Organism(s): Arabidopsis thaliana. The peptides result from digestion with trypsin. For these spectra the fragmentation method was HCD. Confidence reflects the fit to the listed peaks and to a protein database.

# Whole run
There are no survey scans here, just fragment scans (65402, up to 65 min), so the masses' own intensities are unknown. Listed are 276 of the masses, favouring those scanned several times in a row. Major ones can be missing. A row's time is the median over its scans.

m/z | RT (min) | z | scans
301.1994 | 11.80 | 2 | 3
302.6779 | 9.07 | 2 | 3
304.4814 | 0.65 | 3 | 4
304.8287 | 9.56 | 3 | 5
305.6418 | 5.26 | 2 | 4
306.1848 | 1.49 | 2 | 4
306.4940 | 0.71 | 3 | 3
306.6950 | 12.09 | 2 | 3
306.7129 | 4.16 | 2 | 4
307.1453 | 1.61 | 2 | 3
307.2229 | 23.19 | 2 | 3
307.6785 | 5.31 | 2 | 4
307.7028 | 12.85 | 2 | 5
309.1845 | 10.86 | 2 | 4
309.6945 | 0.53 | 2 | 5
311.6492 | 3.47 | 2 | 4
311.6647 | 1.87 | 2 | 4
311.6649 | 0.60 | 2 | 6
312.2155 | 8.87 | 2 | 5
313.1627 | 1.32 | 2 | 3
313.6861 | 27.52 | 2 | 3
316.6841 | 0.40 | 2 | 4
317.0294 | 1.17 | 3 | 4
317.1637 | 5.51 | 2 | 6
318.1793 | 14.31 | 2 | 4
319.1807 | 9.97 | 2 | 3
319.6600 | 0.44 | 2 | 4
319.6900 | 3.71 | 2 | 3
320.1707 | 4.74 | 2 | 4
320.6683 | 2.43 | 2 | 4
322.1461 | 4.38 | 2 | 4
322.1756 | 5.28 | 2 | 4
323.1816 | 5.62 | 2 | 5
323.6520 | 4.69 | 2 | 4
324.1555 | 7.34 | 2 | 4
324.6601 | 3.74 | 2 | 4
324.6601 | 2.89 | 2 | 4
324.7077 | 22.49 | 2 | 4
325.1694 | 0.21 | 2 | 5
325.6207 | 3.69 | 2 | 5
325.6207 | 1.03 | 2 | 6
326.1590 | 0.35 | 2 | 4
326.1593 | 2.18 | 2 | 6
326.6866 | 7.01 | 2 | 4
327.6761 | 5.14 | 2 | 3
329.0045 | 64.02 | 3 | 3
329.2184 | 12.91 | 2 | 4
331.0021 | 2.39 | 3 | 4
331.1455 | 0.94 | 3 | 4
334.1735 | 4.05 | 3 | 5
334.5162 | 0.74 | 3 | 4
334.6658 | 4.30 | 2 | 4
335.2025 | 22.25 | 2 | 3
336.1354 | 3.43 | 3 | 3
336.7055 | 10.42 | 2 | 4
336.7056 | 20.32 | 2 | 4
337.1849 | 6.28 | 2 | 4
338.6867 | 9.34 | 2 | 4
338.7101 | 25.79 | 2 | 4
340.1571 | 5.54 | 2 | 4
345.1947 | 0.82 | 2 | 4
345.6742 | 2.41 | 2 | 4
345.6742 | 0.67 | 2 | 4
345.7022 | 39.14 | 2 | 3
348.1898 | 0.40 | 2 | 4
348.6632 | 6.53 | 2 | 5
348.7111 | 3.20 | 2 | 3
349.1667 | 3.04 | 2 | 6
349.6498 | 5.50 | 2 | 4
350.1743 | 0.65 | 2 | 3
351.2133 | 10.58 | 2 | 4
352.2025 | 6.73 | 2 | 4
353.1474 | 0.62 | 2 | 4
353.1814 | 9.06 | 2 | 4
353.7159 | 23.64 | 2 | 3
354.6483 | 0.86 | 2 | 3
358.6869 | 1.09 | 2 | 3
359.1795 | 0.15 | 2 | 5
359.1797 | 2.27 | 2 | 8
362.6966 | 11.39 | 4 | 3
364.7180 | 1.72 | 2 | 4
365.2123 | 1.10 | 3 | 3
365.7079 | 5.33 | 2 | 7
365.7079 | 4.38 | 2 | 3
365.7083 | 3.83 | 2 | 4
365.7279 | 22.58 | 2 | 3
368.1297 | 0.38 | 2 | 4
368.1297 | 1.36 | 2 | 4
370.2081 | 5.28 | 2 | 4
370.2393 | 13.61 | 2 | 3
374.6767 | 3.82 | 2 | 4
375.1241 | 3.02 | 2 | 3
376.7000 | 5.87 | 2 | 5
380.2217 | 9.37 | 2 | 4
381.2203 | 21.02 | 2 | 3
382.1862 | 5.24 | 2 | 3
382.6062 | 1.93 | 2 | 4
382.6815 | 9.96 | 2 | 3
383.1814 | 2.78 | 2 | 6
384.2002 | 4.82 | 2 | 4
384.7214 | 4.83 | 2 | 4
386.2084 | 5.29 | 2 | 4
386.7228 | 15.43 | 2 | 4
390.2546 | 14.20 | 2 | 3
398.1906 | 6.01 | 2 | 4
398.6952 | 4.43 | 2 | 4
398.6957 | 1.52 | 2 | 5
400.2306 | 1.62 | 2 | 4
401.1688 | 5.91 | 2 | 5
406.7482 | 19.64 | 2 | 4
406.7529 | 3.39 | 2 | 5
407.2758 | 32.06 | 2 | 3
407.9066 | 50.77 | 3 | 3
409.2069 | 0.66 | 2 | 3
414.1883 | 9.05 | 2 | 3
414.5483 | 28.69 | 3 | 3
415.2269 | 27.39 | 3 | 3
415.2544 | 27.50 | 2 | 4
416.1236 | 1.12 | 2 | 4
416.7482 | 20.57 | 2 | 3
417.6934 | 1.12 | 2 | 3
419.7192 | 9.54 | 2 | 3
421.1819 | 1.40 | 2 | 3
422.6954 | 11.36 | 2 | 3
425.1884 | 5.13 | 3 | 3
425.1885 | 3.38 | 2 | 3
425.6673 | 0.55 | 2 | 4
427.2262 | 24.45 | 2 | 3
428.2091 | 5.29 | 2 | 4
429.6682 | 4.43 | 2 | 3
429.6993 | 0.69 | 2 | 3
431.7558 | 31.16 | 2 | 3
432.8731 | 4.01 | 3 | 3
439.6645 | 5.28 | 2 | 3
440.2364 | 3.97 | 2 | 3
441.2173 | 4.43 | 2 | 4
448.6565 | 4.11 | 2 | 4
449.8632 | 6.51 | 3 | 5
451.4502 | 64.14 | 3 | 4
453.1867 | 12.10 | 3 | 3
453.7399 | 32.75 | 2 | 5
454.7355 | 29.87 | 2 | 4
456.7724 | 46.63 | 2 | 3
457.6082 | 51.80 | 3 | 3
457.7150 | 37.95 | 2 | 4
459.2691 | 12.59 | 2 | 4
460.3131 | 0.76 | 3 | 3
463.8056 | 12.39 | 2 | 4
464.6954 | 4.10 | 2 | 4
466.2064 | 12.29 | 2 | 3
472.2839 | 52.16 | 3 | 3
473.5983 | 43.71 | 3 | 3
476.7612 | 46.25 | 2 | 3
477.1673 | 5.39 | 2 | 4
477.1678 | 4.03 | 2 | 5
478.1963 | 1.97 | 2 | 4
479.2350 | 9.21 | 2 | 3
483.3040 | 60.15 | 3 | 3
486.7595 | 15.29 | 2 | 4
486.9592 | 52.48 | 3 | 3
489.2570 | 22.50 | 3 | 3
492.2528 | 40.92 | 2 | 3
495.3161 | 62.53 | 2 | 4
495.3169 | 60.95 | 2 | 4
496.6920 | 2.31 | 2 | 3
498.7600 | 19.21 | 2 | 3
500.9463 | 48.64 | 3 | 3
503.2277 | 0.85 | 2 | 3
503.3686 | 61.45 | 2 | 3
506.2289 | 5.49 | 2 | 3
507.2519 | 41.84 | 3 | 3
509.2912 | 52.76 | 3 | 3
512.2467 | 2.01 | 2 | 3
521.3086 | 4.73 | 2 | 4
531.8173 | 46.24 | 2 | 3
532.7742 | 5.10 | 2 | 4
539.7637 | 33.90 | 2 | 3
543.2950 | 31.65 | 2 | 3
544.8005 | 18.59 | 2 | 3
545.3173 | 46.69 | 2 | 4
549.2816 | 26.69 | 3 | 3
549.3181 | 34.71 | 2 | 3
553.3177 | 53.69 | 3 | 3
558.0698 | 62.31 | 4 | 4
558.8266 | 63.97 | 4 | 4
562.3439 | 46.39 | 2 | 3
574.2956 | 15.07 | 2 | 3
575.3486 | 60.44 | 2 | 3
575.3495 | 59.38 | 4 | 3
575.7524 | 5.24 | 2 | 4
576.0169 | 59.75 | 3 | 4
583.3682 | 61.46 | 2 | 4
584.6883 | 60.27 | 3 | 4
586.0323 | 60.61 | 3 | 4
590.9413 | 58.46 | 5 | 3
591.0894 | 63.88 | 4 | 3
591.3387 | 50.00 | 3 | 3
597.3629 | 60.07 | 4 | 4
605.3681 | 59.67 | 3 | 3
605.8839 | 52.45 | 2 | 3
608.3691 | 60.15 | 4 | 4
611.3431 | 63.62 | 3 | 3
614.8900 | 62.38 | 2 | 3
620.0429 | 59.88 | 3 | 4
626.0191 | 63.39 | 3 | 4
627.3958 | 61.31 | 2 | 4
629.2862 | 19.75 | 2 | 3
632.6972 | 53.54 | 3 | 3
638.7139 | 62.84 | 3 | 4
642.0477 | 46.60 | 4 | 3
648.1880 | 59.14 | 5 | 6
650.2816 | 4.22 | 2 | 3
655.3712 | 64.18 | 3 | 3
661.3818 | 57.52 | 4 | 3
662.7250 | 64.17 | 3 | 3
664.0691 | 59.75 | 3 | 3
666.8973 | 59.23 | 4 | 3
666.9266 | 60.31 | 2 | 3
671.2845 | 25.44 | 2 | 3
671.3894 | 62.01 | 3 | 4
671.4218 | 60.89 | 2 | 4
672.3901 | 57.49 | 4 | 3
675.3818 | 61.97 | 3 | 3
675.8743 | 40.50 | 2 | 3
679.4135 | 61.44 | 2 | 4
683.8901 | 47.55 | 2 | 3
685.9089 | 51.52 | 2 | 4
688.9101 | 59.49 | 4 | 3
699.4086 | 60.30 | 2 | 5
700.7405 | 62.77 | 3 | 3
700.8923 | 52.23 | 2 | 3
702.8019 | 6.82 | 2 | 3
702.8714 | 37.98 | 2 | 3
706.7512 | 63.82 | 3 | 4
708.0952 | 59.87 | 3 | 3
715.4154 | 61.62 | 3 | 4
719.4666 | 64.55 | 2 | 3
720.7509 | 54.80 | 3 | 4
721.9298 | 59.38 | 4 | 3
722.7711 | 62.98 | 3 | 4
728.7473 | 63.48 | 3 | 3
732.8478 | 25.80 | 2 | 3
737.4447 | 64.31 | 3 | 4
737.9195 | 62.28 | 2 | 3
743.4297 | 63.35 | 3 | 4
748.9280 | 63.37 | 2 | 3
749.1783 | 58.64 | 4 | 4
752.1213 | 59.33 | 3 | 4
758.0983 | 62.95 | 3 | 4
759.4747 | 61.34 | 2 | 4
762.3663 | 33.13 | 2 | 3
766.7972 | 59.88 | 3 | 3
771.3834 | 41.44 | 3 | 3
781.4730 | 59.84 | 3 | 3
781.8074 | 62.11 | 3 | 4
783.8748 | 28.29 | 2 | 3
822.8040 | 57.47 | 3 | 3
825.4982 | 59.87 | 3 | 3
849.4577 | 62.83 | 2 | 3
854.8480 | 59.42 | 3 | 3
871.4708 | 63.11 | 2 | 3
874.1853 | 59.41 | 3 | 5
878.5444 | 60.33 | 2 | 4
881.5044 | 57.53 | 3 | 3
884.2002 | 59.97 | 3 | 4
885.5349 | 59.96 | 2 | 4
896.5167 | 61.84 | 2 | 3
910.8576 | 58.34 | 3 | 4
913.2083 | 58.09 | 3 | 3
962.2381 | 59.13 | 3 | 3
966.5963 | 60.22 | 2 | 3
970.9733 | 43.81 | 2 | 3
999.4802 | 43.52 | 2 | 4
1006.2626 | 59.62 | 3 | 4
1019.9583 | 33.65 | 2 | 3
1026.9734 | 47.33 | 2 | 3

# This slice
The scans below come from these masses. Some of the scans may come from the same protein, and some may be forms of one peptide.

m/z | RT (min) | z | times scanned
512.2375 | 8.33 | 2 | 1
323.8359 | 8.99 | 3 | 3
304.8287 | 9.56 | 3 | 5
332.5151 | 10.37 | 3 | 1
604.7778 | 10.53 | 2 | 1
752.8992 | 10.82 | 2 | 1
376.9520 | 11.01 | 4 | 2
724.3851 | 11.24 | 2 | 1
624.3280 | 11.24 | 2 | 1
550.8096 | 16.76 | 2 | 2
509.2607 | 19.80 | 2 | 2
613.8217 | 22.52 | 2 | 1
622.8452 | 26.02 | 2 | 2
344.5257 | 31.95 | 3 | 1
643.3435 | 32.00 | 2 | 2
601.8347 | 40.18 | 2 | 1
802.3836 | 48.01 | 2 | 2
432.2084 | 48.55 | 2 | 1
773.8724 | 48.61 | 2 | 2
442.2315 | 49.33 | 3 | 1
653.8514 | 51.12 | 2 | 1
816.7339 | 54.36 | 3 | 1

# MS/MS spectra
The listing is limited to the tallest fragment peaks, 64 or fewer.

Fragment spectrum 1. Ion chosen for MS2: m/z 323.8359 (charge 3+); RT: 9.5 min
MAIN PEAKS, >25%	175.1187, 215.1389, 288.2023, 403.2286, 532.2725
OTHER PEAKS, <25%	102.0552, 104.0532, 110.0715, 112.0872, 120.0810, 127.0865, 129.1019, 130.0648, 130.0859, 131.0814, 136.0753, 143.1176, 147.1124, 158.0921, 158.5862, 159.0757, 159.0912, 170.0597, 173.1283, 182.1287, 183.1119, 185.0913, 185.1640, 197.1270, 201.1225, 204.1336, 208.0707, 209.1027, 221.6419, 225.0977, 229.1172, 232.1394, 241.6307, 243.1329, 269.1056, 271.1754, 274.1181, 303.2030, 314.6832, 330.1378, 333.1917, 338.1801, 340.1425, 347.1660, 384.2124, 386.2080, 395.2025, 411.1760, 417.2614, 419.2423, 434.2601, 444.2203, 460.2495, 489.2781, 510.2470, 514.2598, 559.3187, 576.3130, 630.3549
Fragment matches: 175.1187: y1 +R, 347.1660: y2 +D[Carbamidomethyl], 460.2495: y3 +I, 559.3187: y4 +V, 630.3549: y5 +A, 384.2124: y6^2+ +H, 340.1425: b3 +AMH, 411.1760: b4 +A, 510.2470: b5 +V, 158.0921: y1-NH3, 330.1378: y2-NH3, 104.0532: immonium M, 110.0715: immonium H, 112.0872: immonium R-NH3
Match: AMHAVID[Carbamidomethyl]R
Probability: 75%
Competing matches: something unlisted 25%
Protein: Ribulose bisphosphate carboxylase large chain (rbcL, O03042), if the peptide is right

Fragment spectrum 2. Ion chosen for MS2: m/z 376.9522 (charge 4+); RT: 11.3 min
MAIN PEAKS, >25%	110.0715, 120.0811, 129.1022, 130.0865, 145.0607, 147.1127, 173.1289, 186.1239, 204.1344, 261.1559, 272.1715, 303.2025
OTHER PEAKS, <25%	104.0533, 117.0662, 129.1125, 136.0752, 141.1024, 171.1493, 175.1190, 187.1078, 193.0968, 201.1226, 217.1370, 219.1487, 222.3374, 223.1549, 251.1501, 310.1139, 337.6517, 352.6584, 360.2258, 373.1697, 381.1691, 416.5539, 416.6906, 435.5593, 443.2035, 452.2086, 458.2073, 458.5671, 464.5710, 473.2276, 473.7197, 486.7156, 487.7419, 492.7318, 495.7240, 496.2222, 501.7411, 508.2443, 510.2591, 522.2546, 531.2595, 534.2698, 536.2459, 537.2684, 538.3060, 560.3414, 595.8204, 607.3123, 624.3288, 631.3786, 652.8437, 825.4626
Fragment matches: 147.1127: y1 +K, 204.1344: y2 +G, 303.2025: y3 +V, 560.3414: y6 +GTV, 631.3786: y7 +A, 825.4626: y8 +H[Carbamidomethyl], 538.3060: y10^2+ +HI, 595.8204: y11^2+ +D, 624.3288: y12^2+ +G, 416.5539: y12^3+, 652.8437: y13^2+ +G, 435.5593: y13^3+, 464.5710: y14^3+ +S, 201.1226: b2 +LS, 473.2276: b9^2+, 501.7411: b10^2+ +G, 129.1022: y1-H2O, 130.0865: y1-NH3, 186.1239: y2-H2O, 187.1078: y2-NH3, 492.7318: b10-H2O^2+, 173.1289: a2, 117.0662: internal SG-CO, 145.0607: internal SG, 223.1549: internal HI-CO, 251.1501: internal HI, 310.1139: internal GDH, 110.0715: immonium H
Match: LSGGDHIH[Carbamidomethyl]AGTVVGK
Probability: 75%
Competing matches: LSGGDH[Carbamidomethyl]IHAGTVVGK 15%
Protein: Ribulose bisphosphate carboxylase large chain (rbcL, O03042)

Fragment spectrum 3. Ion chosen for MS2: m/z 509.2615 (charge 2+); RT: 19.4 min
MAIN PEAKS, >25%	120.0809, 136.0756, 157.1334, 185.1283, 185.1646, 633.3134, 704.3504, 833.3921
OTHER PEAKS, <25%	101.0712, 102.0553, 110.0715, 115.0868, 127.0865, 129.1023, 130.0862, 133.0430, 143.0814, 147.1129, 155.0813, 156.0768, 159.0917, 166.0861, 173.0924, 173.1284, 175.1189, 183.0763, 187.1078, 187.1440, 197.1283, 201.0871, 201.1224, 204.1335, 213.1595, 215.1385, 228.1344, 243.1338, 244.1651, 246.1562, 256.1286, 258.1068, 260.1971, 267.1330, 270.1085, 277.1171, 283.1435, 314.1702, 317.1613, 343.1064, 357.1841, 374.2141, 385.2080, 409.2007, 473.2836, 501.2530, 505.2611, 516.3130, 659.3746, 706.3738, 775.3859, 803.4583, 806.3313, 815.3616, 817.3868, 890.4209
Fragment matches: 175.1189: y1 +R, 246.1562: y2 +A, 374.2141: y3 +Q, 473.2836: y4 +V, 633.3134: y5 +C[Carbamidomethyl], 317.1613: y5^2+, 704.3504: y6 +A, 833.3921: y7 +E, 185.1283: b2 +AL, 314.1702: b3 +E, 385.2080: b4 +A, 357.1841: y3-NH3, 157.1334: a2, 173.0924: internal EA-CO, 183.0763: internal EA-H2O, 201.0871: internal EA, 215.1385: internal LE-CO, 228.1344: internal VQ, 243.1338: internal LE, 101.0712: immonium Q, 102.0553: immonium E, 133.0430: immonium C(cam)
Match: ALEAC[Carbamidomethyl]VQAR
Probability: 99%
Competing matches: none
Protein: Ribulose bisphosphate carboxylase large chain (rbcL, O03042)

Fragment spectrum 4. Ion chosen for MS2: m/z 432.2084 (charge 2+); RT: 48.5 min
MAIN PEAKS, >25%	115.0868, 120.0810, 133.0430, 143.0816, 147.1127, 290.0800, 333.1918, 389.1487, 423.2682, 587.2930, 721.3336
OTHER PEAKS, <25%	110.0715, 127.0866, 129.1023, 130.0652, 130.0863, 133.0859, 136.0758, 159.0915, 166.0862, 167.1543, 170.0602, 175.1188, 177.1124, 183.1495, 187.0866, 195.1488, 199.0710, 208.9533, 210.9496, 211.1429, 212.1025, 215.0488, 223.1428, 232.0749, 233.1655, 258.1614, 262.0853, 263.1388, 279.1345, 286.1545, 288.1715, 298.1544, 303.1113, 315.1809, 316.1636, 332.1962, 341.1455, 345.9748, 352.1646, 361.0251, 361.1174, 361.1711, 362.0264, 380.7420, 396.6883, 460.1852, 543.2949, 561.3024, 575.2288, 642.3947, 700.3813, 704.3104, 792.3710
Fragment matches: 147.1127: y1 +K, 333.1918: y2 +W, 561.3024: y4 +EV, 721.3336: y5 +C[Carbamidomethyl], 361.1711: y5^2+, 792.3710: y6 +A, 396.6883: y6^2+, 143.0816: b2 +AA, 303.1113: b3 +C[Carbamidomethyl], 129.1023: y1-H2O, 130.0863: y1-NH3, 315.1809: y2-H2O, 316.1636: y2-NH3, 543.2949: y4-H2O, 704.3104: y5-NH3, 352.1646: y5-H2O^2+, 115.0868: a2, 232.0749: internal AC[Carbamidomethyl], 258.1614: internal VW-CO, 262.0853: internal C[Carbamidomethyl]E-CO, 286.1545: internal VW, 290.0800: internal C[Carbamidomethyl]E, 361.1174: internal AC[Carbamidomethyl]E, 389.1487: internal C[Carbamidomethyl]EV, 460.1852: internal AC[Carbamidomethyl]EV, 575.2288: internal C[Carbamidomethyl]EVW, 133.0430: immonium C(cam), 159.0915: immonium W
Match: AAC[Carbamidomethyl]EVWK
Probability: 98%
Competing matches: none
Protein: Ribulose bisphosphate carboxylase large chain (rbcL, O03042)

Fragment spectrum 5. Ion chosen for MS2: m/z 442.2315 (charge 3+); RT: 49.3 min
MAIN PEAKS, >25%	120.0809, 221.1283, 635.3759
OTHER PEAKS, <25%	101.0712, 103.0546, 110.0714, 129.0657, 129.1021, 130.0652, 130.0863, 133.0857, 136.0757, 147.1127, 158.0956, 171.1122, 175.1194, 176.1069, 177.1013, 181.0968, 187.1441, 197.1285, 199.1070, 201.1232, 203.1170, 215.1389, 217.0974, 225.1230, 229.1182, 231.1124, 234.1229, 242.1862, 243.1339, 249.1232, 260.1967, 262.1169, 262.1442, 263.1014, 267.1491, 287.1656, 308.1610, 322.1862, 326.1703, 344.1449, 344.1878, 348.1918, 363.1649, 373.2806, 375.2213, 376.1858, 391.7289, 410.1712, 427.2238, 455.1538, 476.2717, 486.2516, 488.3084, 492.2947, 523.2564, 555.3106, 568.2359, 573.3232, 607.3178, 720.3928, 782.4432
Fragment matches: 147.1127: y1 +K, 375.2213: y3 +ID, 476.2717: y4 +T, 573.3232: y5 +P, 287.1656: y5^2+, 720.3928: y6 +F, 243.1339: b2 +EI, 129.1021: y1-H2O, 130.0863: y1-NH3, 555.3106: y5-H2O, 225.1230: b2-H2O, 326.1703: b3-H2O, 215.1389: a2, 363.1649: internal TFN, 120.0809: immonium F
Match: EITFNFPTIDK
Probability: 98%
Competing matches: none
Protein: Ribulose bisphosphate carboxylase large chain (rbcL, O03042)
Likely also present: TFFDILK (2+), giving 249.1232: b2, 260.1967: y2, 373.2806: y3, 488.3084: y4, 635.3759: y5, 782.4432: y6

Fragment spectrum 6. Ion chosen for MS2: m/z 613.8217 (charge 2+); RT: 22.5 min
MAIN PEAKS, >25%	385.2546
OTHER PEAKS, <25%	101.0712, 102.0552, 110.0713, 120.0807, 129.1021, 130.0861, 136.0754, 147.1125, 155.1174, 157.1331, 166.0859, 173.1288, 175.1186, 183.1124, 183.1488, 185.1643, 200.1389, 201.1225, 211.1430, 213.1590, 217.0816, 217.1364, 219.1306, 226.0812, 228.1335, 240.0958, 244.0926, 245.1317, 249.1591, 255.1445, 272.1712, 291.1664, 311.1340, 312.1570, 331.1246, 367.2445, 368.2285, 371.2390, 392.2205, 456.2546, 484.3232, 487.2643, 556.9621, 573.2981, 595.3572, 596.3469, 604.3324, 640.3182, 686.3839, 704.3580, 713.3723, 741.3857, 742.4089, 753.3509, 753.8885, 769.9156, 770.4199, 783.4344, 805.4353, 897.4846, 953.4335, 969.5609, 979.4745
Fragment matches: 175.1186: y1 +R, 371.2390: y3 +PV, 573.2981: y5 +SD, 686.3839: y6 +I, 783.4344: y7 +P, 392.2205: y7^2+, 897.4846: y8 +N, 201.1225: b2 +LS, 183.1124: b2-H2O, 312.1570: b3-H2O, 173.1288: a2, 102.0552: immonium E
Match: LSENPISDPVR
Probability: 95%
Competing matches: none
Protein: Tubulin-folding cofactor E (TFCE, Q8GRL7)

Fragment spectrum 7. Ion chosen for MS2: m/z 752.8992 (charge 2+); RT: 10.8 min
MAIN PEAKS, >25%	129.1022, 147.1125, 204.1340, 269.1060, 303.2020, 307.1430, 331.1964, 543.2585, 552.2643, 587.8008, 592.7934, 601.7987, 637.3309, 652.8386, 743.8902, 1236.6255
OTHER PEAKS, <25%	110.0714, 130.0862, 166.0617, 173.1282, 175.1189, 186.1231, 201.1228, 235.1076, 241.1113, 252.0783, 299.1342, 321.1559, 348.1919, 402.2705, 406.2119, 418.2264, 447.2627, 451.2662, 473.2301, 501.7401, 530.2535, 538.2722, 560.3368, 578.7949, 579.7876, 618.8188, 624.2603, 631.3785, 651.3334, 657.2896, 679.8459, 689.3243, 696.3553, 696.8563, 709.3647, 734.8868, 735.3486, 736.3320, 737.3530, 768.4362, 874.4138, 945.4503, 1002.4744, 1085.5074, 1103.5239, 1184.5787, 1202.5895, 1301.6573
Fragment matches: 147.1125: y1 +K, 204.1340: y2 +G, 303.2020: y3 +V, 402.2705: y4 +V, 560.3368: y6 +GT, 631.3785: y7 +A, 768.4362: y8 +H, 652.8386: y13^2+, 696.3553: y14^2+ +S, 201.1228: b2 +LS, 737.3530: b7, 874.4138: b8 +H, 945.4503: b9 +A, 473.2301: b9^2+, 1002.4744: b10 +G, 501.7401: b10^2+, 1103.5239: b11 +T, 552.2643: b11^2+, 1202.5895: b12 +V, 601.7987: b12^2+, 1301.6573: b13 +V, 651.3334: b13^2+, 679.8459: b14^2+ +G, 129.1022: y1-H2O, 130.0862: y1-NH3, 186.1231: y2-H2O, 1085.5074: b11-H2O, 543.2585: b11-H2O^2+, 1184.5787: b12-H2O, 592.7934: b12-H2O^2+, 173.1282: a2, 709.3647: a7, 743.8902: p-H2O^2+, 110.0714: immonium H, 696.8563: y14^2+ M+1
Match: LSGGDH[Carbamidomethyl]IHAGTVVGK
Probability: 60%
Competing matches: LSGGD[Carbamidomethyl]HIHAGTVVGK 15%; something unlisted 25%
Protein: Ribulose bisphosphate carboxylase large chain (rbcL, O03042), if the peptide is right

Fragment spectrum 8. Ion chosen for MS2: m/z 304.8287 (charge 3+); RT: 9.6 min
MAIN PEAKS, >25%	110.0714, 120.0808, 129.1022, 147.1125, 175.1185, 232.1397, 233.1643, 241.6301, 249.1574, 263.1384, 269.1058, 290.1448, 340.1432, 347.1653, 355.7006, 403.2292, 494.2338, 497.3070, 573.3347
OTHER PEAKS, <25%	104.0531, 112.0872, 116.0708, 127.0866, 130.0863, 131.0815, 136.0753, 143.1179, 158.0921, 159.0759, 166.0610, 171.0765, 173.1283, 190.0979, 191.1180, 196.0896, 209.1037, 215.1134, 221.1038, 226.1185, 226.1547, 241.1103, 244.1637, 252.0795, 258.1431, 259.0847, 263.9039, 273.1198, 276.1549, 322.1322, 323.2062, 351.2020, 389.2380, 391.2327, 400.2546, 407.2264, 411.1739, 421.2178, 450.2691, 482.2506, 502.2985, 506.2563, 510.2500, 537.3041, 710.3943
Fragment matches: 175.1185: y1 +R, 290.1448: y2 +D, 403.2292: y3 +I, 502.2985: y4 +V, 573.3347: y5 +A, 710.3943: y6 +H, 355.7006: y6^2+, 421.2178: y7^2+ +M, 340.1432: b3 +AMH, 510.2500: b5 +AV, 158.0921: y1-NH3, 273.1198: y2-NH3, 322.1322: b3-H2O, 482.2506: a5, 104.0531: immonium M, 110.0714: immonium H, 112.0872: immonium R-NH3
Match: AMHAVIDR
Probability: 99%
Competing matches: none
Protein: Ribulose bisphosphate carboxylase large chain (rbcL, O03042)

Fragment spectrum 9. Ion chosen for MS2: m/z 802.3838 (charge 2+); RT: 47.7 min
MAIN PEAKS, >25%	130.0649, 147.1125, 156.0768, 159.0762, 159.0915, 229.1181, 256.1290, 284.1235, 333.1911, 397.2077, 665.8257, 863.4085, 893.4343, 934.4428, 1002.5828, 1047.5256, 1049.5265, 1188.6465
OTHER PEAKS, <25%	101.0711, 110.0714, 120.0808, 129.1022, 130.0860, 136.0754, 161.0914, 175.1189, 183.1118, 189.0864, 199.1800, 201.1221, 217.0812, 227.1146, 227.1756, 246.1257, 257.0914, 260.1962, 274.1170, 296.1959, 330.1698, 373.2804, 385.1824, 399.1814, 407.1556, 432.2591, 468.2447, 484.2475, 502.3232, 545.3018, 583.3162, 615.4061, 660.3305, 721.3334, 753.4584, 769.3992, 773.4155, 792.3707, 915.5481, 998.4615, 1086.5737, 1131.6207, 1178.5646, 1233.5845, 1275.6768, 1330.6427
Relative to scan 4, the neutral mass is about 740.35 Da heavier. Recurring here: scan 4's y1, y2, y5 and y6.
Fragment matches: 147.1125: y1 +K, 333.1911: y2 +W, 432.2591: y3 +V, 721.3334: y5 +C[Carbamidomethyl]E, 792.3707: y6 +A, 863.4085: y7 +A, 934.4428: y8 +A, 1047.5256: y9 +L, 1233.5845: y10 +E[Carbamidomethyl], 1330.6427: y11 +P, 665.8257: y11^2+, 274.1170: b2 +WS, 129.1022: y1-H2O, 130.0860: y1-NH3, 246.1257: a2, 397.2077: internal PE[Carbamidomethyl]L, 468.2447: internal PE[Carbamidomethyl]LA, 159.0915: immonium W
Match: WSPE[Carbamidomethyl]LAAAC[Carbamidomethyl]EVWK
Probability: 90%
Competing matches: none
Protein: Ribulose bisphosphate carboxylase large chain (rbcL, O03042)

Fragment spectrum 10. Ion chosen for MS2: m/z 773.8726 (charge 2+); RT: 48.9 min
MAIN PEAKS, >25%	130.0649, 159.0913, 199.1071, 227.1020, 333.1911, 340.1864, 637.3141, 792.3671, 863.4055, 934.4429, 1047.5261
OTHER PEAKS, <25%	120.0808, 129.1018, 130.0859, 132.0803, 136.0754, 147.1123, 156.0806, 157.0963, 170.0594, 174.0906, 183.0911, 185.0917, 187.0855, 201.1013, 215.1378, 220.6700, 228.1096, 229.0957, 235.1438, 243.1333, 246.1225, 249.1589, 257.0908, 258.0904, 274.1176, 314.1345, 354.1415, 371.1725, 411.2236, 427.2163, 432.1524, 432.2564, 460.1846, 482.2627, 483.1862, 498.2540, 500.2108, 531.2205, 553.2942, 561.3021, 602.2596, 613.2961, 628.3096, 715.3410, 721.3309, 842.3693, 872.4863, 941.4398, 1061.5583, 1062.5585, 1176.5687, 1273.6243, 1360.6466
Relative to scan 9, this peptide measures about 57.02 Da lighter. Shared peaks include scan 9's y1, y2, y3, y5, y6, y7, y8 and y9. Shifted by that mass, divided by the ion's charge: scan 9's y10 to 1176.5687, y11 to 1273.6243, y11^2+ to 637.3141.
Fragment matches: 147.1123: y1 +K, 333.1911: y2 +W, 432.2564: y3 +V, 561.3021: y4 +E, 721.3309: y5 +C[Carbamidomethyl], 792.3671: y6 +A, 863.4055: y7 +A, 934.4429: y8 +A, 1047.5261: y9 +L, 1176.5687: y10 +E, 1273.6243: y11 +P, 637.3141: y11^2+, 1360.6466: y12 +S, 274.1176: b2 +WS, 371.1725: b3 +P, 500.2108: b4 +E, 613.2961: b5 +L, 129.1018: y1-H2O, 130.0859: y1-NH3, 628.3096: y11-H2O^2+, 246.1225: a2, 157.0963: internal SP-CO, 185.0917: internal SP, 199.1071: internal PE-CO, 215.1378: internal EL-CO, 227.1020: internal PE, 243.1333: internal EL, 314.1345: internal SPE, 340.1864: internal PEL, 411.2236: internal PELA, 427.2163: internal SPEL, 432.1524: internal AAC[Carbamidomethyl]E, 460.1846: internal AC[Carbamidomethyl]EV, 482.2627: internal PELAA, 553.2942: internal PELAAA, 159.0913: immonium W
Match: WSPELAAAC[Carbamidomethyl]EVWK
Probability: 99%
Competing matches: none
Protein: Ribulose bisphosphate carboxylase large chain (rbcL, O03042)

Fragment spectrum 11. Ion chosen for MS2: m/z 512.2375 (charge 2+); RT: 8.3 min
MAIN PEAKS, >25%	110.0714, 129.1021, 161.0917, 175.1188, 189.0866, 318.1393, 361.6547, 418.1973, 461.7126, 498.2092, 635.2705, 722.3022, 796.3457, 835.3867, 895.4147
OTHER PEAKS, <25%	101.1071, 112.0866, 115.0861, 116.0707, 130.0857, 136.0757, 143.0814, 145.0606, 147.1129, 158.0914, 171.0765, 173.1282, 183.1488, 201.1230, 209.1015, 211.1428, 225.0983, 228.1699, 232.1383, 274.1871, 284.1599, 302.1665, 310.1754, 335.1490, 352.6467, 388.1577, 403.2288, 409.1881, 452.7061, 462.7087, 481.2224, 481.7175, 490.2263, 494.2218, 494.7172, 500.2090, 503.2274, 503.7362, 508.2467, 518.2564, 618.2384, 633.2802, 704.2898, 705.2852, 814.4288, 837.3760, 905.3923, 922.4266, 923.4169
Fragment matches: 175.1188: y1 +R, 335.1490: y2 +C[Carbamidomethyl], 498.2092: y3 +Y, 635.2705: y4 +H, 318.1393: y4^2+, 722.3022: y5 +S, 361.6547: y5^2+, 835.3867: y6 +L, 418.1973: y6^2+, 922.4266: y7 +S, 461.7126: y7^2+, 189.0866: b2 +TS, 158.0914: y1-NH3, 618.2384: y4-NH3, 704.2898: y5-H2O, 352.6467: y5-H2O^2+, 409.1881: y6-H2O^2+, 905.3923: y7-NH3, 452.7061: y7-H2O^2+, 171.0765: b2-H2O, 284.1599: b3-H2O, 508.2467: b5-H2O, 161.0917: a2, 503.2274: p-H2O^2+, 173.1282: internal SL-CO, 201.1230: internal SL, 225.0983: internal SH, 388.1577: internal SHY, 110.0714: immonium H, 112.0866: immonium R-NH3, 136.0757: immonium Y
Match: TSLSHYC[Carbamidomethyl]R
Probability: 99%
Competing matches: none
Protein: Ribulose bisphosphate carboxylase large chain (rbcL, O03042)

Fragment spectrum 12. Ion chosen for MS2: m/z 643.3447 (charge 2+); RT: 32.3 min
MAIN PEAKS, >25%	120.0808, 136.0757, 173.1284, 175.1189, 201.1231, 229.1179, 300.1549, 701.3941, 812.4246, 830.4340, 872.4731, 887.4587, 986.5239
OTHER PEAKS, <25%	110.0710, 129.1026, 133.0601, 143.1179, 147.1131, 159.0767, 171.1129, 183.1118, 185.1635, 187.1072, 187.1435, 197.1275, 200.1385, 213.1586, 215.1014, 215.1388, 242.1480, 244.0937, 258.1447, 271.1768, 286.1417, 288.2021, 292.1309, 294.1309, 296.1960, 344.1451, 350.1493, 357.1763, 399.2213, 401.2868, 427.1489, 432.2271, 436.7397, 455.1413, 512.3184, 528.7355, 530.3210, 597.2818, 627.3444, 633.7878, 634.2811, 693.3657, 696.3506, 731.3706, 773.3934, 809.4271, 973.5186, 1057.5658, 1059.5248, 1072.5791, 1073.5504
Fragment matches: 175.1189: y1 +R, 288.2021: y2 +I, 401.2868: y3 +I, 701.3941: y6 +GNE, 887.4587: y7 +E[Carbamidomethyl], 986.5239: y8 +V, 1057.5658: y9 +A, 229.1179: b2 +DL, 300.1549: b3 +A, 399.2213: b4 +V, 271.1768: y2-NH3, 512.3184: y4-H2O, 627.3444: y5-NH3, 201.1231: a2, 143.1179: internal AV-CO, 171.1129: internal AV, 244.0937: internal E[Carbamidomethyl]G, 258.1447: internal VE[Carbamidomethyl]-CO, 286.1417: internal VE[Carbamidomethyl], 357.1763: internal AVE[Carbamidomethyl]
Match: DLAVE[Carbamidomethyl]GNEIIR
Probability: 75%
Competing matches: something unlisted 25%
Protein: Ribulose bisphosphate carboxylase large chain (rbcL, O03042), if the peptide is right

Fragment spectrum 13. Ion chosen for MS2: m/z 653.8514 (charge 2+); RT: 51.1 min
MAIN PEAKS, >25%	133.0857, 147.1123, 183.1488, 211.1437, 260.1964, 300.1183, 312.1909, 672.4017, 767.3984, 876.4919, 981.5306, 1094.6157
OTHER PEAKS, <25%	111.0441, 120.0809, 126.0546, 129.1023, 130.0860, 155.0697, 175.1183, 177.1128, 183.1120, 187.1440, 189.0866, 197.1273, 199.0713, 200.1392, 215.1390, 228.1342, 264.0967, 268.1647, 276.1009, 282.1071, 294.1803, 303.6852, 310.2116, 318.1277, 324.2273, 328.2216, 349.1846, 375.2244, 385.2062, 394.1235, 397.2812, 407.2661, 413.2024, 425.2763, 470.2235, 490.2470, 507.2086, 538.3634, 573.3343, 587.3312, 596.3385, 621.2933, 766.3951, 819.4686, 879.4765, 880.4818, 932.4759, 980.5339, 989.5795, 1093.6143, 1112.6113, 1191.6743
Fragment matches: 175.1183: y1 +R, 573.3343: y4 +D[Carbamidomethyl]LL, 672.4017: y5 +V, 819.4686: y6 +F, 876.4919: y7 +G, 989.5795: y8 +L, 318.1277: b3 +EST, 199.0713: b2-H2O, 300.1183: b3-H2O, 413.2024: b4-H2O, 470.2235: b5-H2O, 189.0866: a2, 385.2062: internal VD[Carbamidomethyl]L, 120.0809: immonium F
Match: ESTLGFVD[Carbamidomethyl]LLR
Probability: 70%
Competing matches: something unlisted 30%
Protein: Ribulose bisphosphate carboxylase large chain (rbcL, O03042), if the peptide is right

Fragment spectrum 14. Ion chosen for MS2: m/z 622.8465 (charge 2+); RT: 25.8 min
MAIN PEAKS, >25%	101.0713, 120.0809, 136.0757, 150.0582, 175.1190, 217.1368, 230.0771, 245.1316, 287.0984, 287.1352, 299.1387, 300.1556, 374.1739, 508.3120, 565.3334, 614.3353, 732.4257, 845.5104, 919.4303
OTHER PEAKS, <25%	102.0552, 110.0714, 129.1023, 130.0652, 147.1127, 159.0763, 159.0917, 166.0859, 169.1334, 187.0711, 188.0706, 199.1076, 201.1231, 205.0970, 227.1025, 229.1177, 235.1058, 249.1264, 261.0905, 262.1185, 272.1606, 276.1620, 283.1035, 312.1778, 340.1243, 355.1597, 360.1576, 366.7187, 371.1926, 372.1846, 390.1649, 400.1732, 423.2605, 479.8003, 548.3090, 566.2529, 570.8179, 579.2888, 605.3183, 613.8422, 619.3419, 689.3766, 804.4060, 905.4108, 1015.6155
Fragment matches: 175.1190: y1 +R, 312.1778: y2 +H, 619.3419: y4 +H[Carbamidomethyl]I, 732.4257: y5 +L, 366.7187: y5^2+, 845.5104: y6 +L, 423.2605: y6^2+, 479.8003: y7^2+ +L, 1015.6155: y8 +G, 508.3120: y8^2+, 565.3334: y9^2+ +N, 230.0771: b2 +DN, 287.0984: b3 +G, 613.8422: p-H2O^2+, 614.3353: p-NH3^2+, 110.0714: immonium H
Match: DNGLLLH[Carbamidomethyl]IHR
Probability: 70%
Competing matches: something unlisted 30%
Protein: Ribulose bisphosphate carboxylase large chain (rbcL, O03042), if the peptide is right

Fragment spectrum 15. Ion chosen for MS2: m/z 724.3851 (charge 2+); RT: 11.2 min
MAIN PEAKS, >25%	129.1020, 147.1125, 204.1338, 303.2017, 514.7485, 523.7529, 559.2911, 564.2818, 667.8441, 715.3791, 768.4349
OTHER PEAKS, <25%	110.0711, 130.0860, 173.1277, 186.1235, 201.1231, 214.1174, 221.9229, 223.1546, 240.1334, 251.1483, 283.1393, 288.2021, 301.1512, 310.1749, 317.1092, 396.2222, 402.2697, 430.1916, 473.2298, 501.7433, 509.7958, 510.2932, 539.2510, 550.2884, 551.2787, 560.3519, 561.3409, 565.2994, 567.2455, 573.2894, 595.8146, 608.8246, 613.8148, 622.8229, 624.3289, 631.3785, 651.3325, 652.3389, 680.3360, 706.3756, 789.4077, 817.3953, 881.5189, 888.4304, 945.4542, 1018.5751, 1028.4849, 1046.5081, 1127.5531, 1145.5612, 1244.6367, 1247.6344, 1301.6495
Fragment matches: 147.1125: y1 +K, 204.1338: y2 +G, 303.2017: y3 +V, 402.2697: y4 +V, 631.3785: y7 +AGT, 768.4349: y8 +H, 881.5189: y9 +I, 1018.5751: y10 +H, 509.7958: y10^2+, 595.8146: y12^2+ +GD, 1247.6344: y13 +G, 624.3289: y13^2+, 667.8441: y14^2+ +S, 201.1231: b2 +LS, 430.1916: b5 +GGD, 567.2455: b6 +H, 680.3360: b7 +I, 817.3953: b8 +H, 888.4304: b9 +A, 945.4542: b10 +G, 473.2298: b10^2+, 1046.5081: b11 +T, 523.7529: b11^2+, 1145.5612: b12 +V, 573.2894: b12^2+, 1244.6367: b13 +V, 622.8229: b13^2+, 1301.6495: b14 +G, 651.3325: b14^2+, 129.1020: y1-H2O, 130.0860: y1-NH3, 186.1235: y2-H2O, 240.1334: b3-H2O, 1028.4849: b11-H2O, 514.7485: b11-H2O^2+, 1127.5531: b12-H2O, 564.2818: b12-H2O^2+, 613.8148: b13-H2O^2+, 173.1277: a2, 652.3389: a7, 715.3791: p-H2O^2+, 223.1546: internal HI-CO, 251.1483: internal HI, 317.1092: internal SGGD, 110.0711: immonium H, 510.2932: y10^2+ M+1
Match: LSGGDHIHAGTVVGK
Probability: 99%
Competing matches: none
Protein: Ribulose bisphosphate carboxylase large chain (rbcL, O03042)

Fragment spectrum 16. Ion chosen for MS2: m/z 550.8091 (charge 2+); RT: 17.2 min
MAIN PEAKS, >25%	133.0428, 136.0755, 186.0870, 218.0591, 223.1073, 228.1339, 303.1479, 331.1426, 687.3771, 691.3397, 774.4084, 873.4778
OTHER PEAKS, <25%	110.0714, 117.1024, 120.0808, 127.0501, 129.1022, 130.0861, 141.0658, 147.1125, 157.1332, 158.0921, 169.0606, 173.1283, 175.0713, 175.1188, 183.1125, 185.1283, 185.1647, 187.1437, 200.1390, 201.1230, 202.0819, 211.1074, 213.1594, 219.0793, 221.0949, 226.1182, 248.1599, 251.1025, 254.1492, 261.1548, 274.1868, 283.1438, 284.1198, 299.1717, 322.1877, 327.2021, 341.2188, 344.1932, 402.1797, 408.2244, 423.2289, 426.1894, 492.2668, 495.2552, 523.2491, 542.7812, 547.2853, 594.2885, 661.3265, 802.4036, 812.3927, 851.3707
Fragment matches: 175.1188: y1 +R, 274.1868: y2 +V, 547.2853: y5 +GSE, 661.3265: y6 +N, 774.4084: y7 +L, 873.4778: y8 +V, 228.1339: b2 +VQ, 327.2021: b3 +V, 158.0921: y1-NH3, 492.2668: y9-H2O^2+, 211.1074: b2-NH3, 200.1390: a2, 341.2188: internal QVL
Match: VQVLNGSEVR
Probability: 99%
Competing matches: none
Protein: Tubulin-folding cofactor E (TFCE, Q8GRL7)

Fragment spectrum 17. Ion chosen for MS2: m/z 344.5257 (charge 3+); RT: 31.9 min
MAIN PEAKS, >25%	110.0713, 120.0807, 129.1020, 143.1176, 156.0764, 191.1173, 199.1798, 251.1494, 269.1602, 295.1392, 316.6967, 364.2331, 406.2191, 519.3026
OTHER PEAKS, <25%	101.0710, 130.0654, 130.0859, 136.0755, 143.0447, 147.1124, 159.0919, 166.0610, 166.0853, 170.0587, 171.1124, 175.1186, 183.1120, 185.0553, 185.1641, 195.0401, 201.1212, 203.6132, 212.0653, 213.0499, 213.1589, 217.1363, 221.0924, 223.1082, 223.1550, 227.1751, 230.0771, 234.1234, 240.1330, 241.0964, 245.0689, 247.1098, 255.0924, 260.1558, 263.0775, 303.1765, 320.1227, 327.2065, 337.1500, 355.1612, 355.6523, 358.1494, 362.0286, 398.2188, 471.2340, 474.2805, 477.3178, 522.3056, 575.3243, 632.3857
Fragment matches: 156.0764: y1 +H, 269.1602: y2 +I, 406.2191: y3 +H, 203.6132: y3^2+, 519.3026: y4 +L, 260.1558: y4^2+, 632.3857: y5 +L, 316.6967: y5^2+, 230.0771: b2 +DN, 251.1494: y2-H2O, 212.0653: b2-H2O, 213.0499: b2-NH3, 364.2331: internal LLH, 477.3178: internal LLLH, 110.0713: immonium H
Match: DNGLLLHIH
Probability: 99%
Competing matches: none
Protein: Ribulose bisphosphate carboxylase large chain (rbcL, O03042)

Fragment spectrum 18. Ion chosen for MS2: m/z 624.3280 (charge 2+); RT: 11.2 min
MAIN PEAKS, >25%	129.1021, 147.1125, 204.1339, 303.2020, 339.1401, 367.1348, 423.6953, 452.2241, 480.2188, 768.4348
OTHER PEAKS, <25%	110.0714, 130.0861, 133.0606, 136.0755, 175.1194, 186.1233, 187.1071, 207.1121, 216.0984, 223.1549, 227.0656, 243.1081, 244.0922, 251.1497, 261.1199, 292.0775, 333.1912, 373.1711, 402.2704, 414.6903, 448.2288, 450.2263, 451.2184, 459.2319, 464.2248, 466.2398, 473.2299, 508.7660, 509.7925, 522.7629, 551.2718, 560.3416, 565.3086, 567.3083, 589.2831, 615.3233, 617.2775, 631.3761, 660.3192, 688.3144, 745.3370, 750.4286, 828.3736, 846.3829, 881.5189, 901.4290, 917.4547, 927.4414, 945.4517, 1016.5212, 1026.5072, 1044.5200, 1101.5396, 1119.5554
Relative to scan 15, this peptide measures about 200.11 Da lighter. Recurring here: that scan's y1, y2, y3, y4, y7, y8, y9 and y10^2+. Moved by the same mass: that scan's b6 to 367.1348 (b4 here), b7 to 480.2188 (b5 here), b8 to 617.2775 (b6 here), b9 to 688.3144 (b7 here), b10 to 745.3370 (b8 here).
Fragment matches: 147.1125: y1 +K, 204.1339: y2 +G, 303.2020: y3 +V, 402.2704: y4 +V, 560.3416: y6 +GT, 631.3761: y7 +A, 768.4348: y8 +H, 881.5189: y9 +I, 509.7925: y10^2+ +H, 567.3083: y11^2+ +D, 367.1348: b4, 480.2188: b5 +I, 617.2775: b6 +H, 688.3144: b7 +A, 745.3370: b8 +G, 373.1711: b8^2+, 846.3829: b9 +T, 423.6953: b9^2+, 945.4517: b10 +V, 473.2299: b10^2+, 1044.5200: b11 +V, 522.7629: b11^2+, 1101.5396: b12 +G, 551.2718: b12^2+, 129.1021: y1-H2O, 130.0861: y1-NH3, 186.1233: y2-H2O, 187.1071: y2-NH3, 750.4286: y8-H2O, 828.3736: b9-H2O, 414.6903: b9-H2O^2+, 927.4414: b10-H2O, 464.2248: b10-H2O^2+, 1026.5072: b11-H2O, 339.1401: a4, 452.2241: a5, 589.2831: a6, 660.3192: a7, 917.4547: a10, 1016.5212: a11, 615.3233: p-H2O^2+, 223.1549: internal HI-CO, 251.1497: internal HI, 110.0714: immonium H
Match: GGDHIHAGTVVGK
Probability: 99%
Competing matches: none
Protein: Ribulose bisphosphate carboxylase large chain (rbcL, O03042)

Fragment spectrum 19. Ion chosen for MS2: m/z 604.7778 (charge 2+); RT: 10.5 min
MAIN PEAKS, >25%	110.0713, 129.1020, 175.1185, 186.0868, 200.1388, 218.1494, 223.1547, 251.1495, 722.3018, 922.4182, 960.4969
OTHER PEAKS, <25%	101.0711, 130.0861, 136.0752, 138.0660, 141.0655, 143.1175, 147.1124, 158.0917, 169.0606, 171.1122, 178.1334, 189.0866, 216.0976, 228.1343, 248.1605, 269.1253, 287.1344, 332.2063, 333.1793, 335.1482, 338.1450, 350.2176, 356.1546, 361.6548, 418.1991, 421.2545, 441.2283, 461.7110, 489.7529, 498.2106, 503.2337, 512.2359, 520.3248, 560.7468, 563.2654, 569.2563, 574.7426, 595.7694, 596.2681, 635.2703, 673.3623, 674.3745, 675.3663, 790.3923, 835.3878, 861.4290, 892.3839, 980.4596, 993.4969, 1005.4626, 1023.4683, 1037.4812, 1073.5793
Compared with scan 11, this peptide measures about 185.08 Da heavier. The peaks in common include that scan's y3, y4, y5, y5^2+, y6, y6^2+, y7 and y7^2+.
Fragment matches: 175.1185: y1 +R, 335.1482: y2 +C[Carbamidomethyl], 498.2106: y3 +Y, 635.2703: y4 +H, 722.3018: y5 +S, 361.6548: y5^2+, 835.3878: y6 +L, 418.1991: y6^2+, 922.4182: y7 +S, 461.7110: y7^2+, 1023.4683: y8 +T, 512.2359: y8^2+, 569.2563: y9^2+ +N, 186.0868: b2 +AN, 287.1344: b3 +T, 1005.4626: y8-H2O, 503.2337: y8-H2O^2+, 560.7468: y9-NH3^2+, 169.0606: b2-NH3, 269.1253: b3-H2O, 356.1546: b4-H2O, 158.0917: a2, 595.7694: p-H2O^2+, 596.2681: p-NH3^2+, 189.0866: internal TS, 216.0976: internal NT, 110.0713: immonium H, 136.0752: immonium Y
Match: ANTSLSHYC[Carbamidomethyl]R
Probability: 99%
Competing matches: none
Protein: Ribulose bisphosphate carboxylase large chain (rbcL, O03042)

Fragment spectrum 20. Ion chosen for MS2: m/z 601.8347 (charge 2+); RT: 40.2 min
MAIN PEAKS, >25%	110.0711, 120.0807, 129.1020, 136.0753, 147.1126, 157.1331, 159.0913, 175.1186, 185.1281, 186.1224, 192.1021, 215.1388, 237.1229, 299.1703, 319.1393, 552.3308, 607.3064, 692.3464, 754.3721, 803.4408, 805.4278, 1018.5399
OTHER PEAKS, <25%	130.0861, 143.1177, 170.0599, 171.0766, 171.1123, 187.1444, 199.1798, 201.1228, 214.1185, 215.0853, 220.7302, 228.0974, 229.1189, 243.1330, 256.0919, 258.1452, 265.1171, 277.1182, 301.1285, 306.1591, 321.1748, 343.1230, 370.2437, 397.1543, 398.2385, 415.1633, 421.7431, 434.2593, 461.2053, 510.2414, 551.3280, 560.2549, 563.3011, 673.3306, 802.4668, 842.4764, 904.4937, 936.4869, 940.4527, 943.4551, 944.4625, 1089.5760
Fragment matches: 147.1126: y1 +K, 321.1748: y3 +SS, 434.2593: y4 +L, 563.3011: y5 +E, 692.3464: y6 +E, 805.4278: y7 +I, 904.4937: y8 +V, 1018.5399: y9 +N, 1089.5760: y10 +A, 185.1281: b2 +IA, 299.1703: b3 +N, 398.2385: b4 +V, 129.1020: y1-H2O, 130.0861: y1-NH3, 157.1331: a2, 370.2437: a4
Match: IANVIEELSSK
Probability: 99%
Competing matches: none
Protein: Arginine--tRNA ligase, cytoplasmic (At1g66530, Q9C713)

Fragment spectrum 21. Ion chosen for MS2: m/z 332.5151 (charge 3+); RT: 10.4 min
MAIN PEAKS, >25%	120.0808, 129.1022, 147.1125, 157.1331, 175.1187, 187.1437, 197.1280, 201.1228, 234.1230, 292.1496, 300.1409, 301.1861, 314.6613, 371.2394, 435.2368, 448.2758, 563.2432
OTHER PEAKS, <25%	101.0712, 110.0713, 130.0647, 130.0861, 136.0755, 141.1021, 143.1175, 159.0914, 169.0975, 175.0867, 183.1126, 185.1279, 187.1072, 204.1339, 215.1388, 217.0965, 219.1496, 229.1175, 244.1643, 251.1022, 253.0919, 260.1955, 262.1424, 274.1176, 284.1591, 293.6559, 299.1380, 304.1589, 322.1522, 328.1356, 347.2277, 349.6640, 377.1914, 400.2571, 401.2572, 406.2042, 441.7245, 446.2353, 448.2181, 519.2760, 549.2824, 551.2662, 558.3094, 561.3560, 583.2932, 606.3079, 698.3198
Fragment matches: 175.1187: y1 +R, 304.1589: y2 +E, 446.2353: y4 +AA, 583.2932: y5 +H, 292.1496: y5^2+, 698.3198: y6 +D, 349.6640: y6^2+, 406.2042: y7^2+ +L, 441.7245: y8^2+ +A, 185.1279: b2 +IA, 157.1331: a2, 110.0713: immonium H
Match: IALDHAAER
Probability: 99%
Competing matches: none
Protein: Arginine--tRNA ligase, cytoplasmic (At1g66530, Q9C713)

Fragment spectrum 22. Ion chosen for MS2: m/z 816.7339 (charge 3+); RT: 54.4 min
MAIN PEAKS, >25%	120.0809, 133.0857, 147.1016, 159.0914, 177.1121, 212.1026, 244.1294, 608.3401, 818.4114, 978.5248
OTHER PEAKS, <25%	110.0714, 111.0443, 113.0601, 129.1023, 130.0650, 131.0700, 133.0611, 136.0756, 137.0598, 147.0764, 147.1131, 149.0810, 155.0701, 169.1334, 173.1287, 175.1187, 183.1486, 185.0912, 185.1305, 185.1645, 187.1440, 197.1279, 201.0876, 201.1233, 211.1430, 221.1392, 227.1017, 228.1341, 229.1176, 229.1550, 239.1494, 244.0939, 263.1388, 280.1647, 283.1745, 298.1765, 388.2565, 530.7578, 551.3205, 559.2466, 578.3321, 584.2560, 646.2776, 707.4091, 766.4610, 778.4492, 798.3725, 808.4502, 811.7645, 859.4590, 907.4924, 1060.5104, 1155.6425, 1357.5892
Fragment matches: 147.1131: y1 +K, 388.2565: y4 +GAL, 551.3205: y5 +Y, 608.3401: y6 +G, 707.4091: y7 +V, 778.4492: y8 +A, 907.4924: y9 +E, 978.5248: y10 +A, 244.1294: b2 +DK, 559.2466: b4 +EW, 646.2776: b5 +S, 1357.5892: b11, 129.1023: y1-H2O, 227.1017: b2-NH3, 228.1341: internal AVG, 584.2560: internal PEELD, 136.0756: immonium Y, 159.0914: immonium W
Match: DKEWSPEELDQIAEAVGYGALK
Probability: 99%
Competing matches: none
Protein: Arginine--tRNA ligase, cytoplasmic (At1g66530, Q9C713)

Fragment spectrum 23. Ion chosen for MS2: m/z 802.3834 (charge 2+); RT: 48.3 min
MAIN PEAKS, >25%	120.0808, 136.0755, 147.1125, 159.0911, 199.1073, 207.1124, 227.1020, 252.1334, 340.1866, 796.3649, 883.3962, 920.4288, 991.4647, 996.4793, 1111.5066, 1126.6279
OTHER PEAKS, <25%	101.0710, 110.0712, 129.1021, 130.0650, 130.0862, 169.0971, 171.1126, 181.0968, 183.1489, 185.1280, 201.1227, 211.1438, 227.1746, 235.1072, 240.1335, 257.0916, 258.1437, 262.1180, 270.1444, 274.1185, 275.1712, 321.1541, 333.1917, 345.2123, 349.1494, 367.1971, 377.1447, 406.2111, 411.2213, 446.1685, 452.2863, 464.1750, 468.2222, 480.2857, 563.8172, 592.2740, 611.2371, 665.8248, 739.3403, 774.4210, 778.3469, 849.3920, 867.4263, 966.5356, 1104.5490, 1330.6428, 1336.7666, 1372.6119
The same precursor as scan 9. A modification may sit on another residue here, which would move the fragments between the two sites. Shared peaks include that scan's b2, y1, y2, y11 and y11^2+.
Fragment matches: 147.1125: y1 +K, 333.1917: y2 +W, 778.3469: y5 +C[Carbamidomethyl]E[Carbamidomethyl]V, 849.3920: y6 +A, 920.4288: y7 +A, 991.4647: y8 +A, 1104.5490: y9 +L, 1330.6428: y11 +PE, 665.8248: y11^2+, 274.1185: b2 +WS, 129.1021: y1-H2O, 130.0862: y1-NH3, 159.0911: immonium W
Match: WSPELAAAC[Carbamidomethyl]E[Carbamidomethyl]VWK
Probability: 75%
Competing matches: something unlisted 25%
Protein: Ribulose bisphosphate carboxylase large chain (rbcL, O03042), if the peptide is right

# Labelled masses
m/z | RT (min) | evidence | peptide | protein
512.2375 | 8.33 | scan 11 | TSLSHYC[Carbamidomethyl]R | rbcL
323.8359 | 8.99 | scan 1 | AMHAVID[Carbamidomethyl]R (uncertain) | rbcL, if the peptide is right
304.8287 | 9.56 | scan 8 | AMHAVIDR | rbcL
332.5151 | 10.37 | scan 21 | IALDHAAER | At1g66530
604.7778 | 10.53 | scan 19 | ANTSLSHYC[Carbamidomethyl]R | rbcL
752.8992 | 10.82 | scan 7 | LSGGDH[Carbamidomethyl]IHAGTVVGK (uncertain) | rbcL, if the peptide is right
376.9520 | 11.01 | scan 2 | LSGGDHIH[Carbamidomethyl]AGTVVGK (site uncertain) | rbcL
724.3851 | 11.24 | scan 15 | LSGGDHIHAGTVVGK | rbcL
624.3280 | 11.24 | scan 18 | GGDHIHAGTVVGK | rbcL
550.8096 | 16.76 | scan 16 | VQVLNGSEVR | TFCE
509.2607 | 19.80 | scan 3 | ALEAC[Carbamidomethyl]VQAR | rbcL
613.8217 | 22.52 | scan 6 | LSENPISDPVR | TFCE
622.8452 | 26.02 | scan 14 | DNGLLLH[Carbamidomethyl]IHR (uncertain) | rbcL, if the peptide is right
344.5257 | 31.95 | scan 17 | DNGLLLHIH | rbcL
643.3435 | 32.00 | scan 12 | DLAVE[Carbamidomethyl]GNEIIR (uncertain) | rbcL, if the peptide is right
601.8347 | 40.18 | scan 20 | IANVIEELSSK | At1g66530
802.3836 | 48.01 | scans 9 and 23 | WSPE[Carbamidomethyl]LAAAC[Carbamidomethyl]EVWK | rbcL
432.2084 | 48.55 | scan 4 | AAC[Carbamidomethyl]EVWK | rbcL
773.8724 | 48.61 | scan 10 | WSPELAAAC[Carbamidomethyl]EVWK | rbcL
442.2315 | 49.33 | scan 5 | EITFNFPTIDK | rbcL
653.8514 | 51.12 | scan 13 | ESTLGFVD[Carbamidomethyl]LLR (uncertain) | rbcL, if the peptide is right
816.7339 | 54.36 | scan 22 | DKEWSPEELDQIAEAVGYGALK | At1g66530

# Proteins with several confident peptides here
- Scans 2, 3, 4, 5, 8, 9, 10, 11, 15, 17, 18 and 19: 10 peptides of Ribulose bisphosphate carboxylase large chain (rbcL, O03042). These scans cover residues 276-294, 296-303, 320-334, 423-431 and 451-474 of its 479 residues. Scans 1, 7, 12, 13, 14 and 23 may belong here too.
- Scans 6 and 16: 2 peptides of Tubulin-folding cofactor E (TFCE, Q8GRL7). These scans cover residues 351-361 and 376-385 of its 531 residues.
- Scans 20, 21 and 22: 3 peptides of Arginine--tRNA ligase, cytoplasmic (At1g66530, Q9C713). These scans cover residues 280-290, 424-445 and 502-510 of its 590 residues.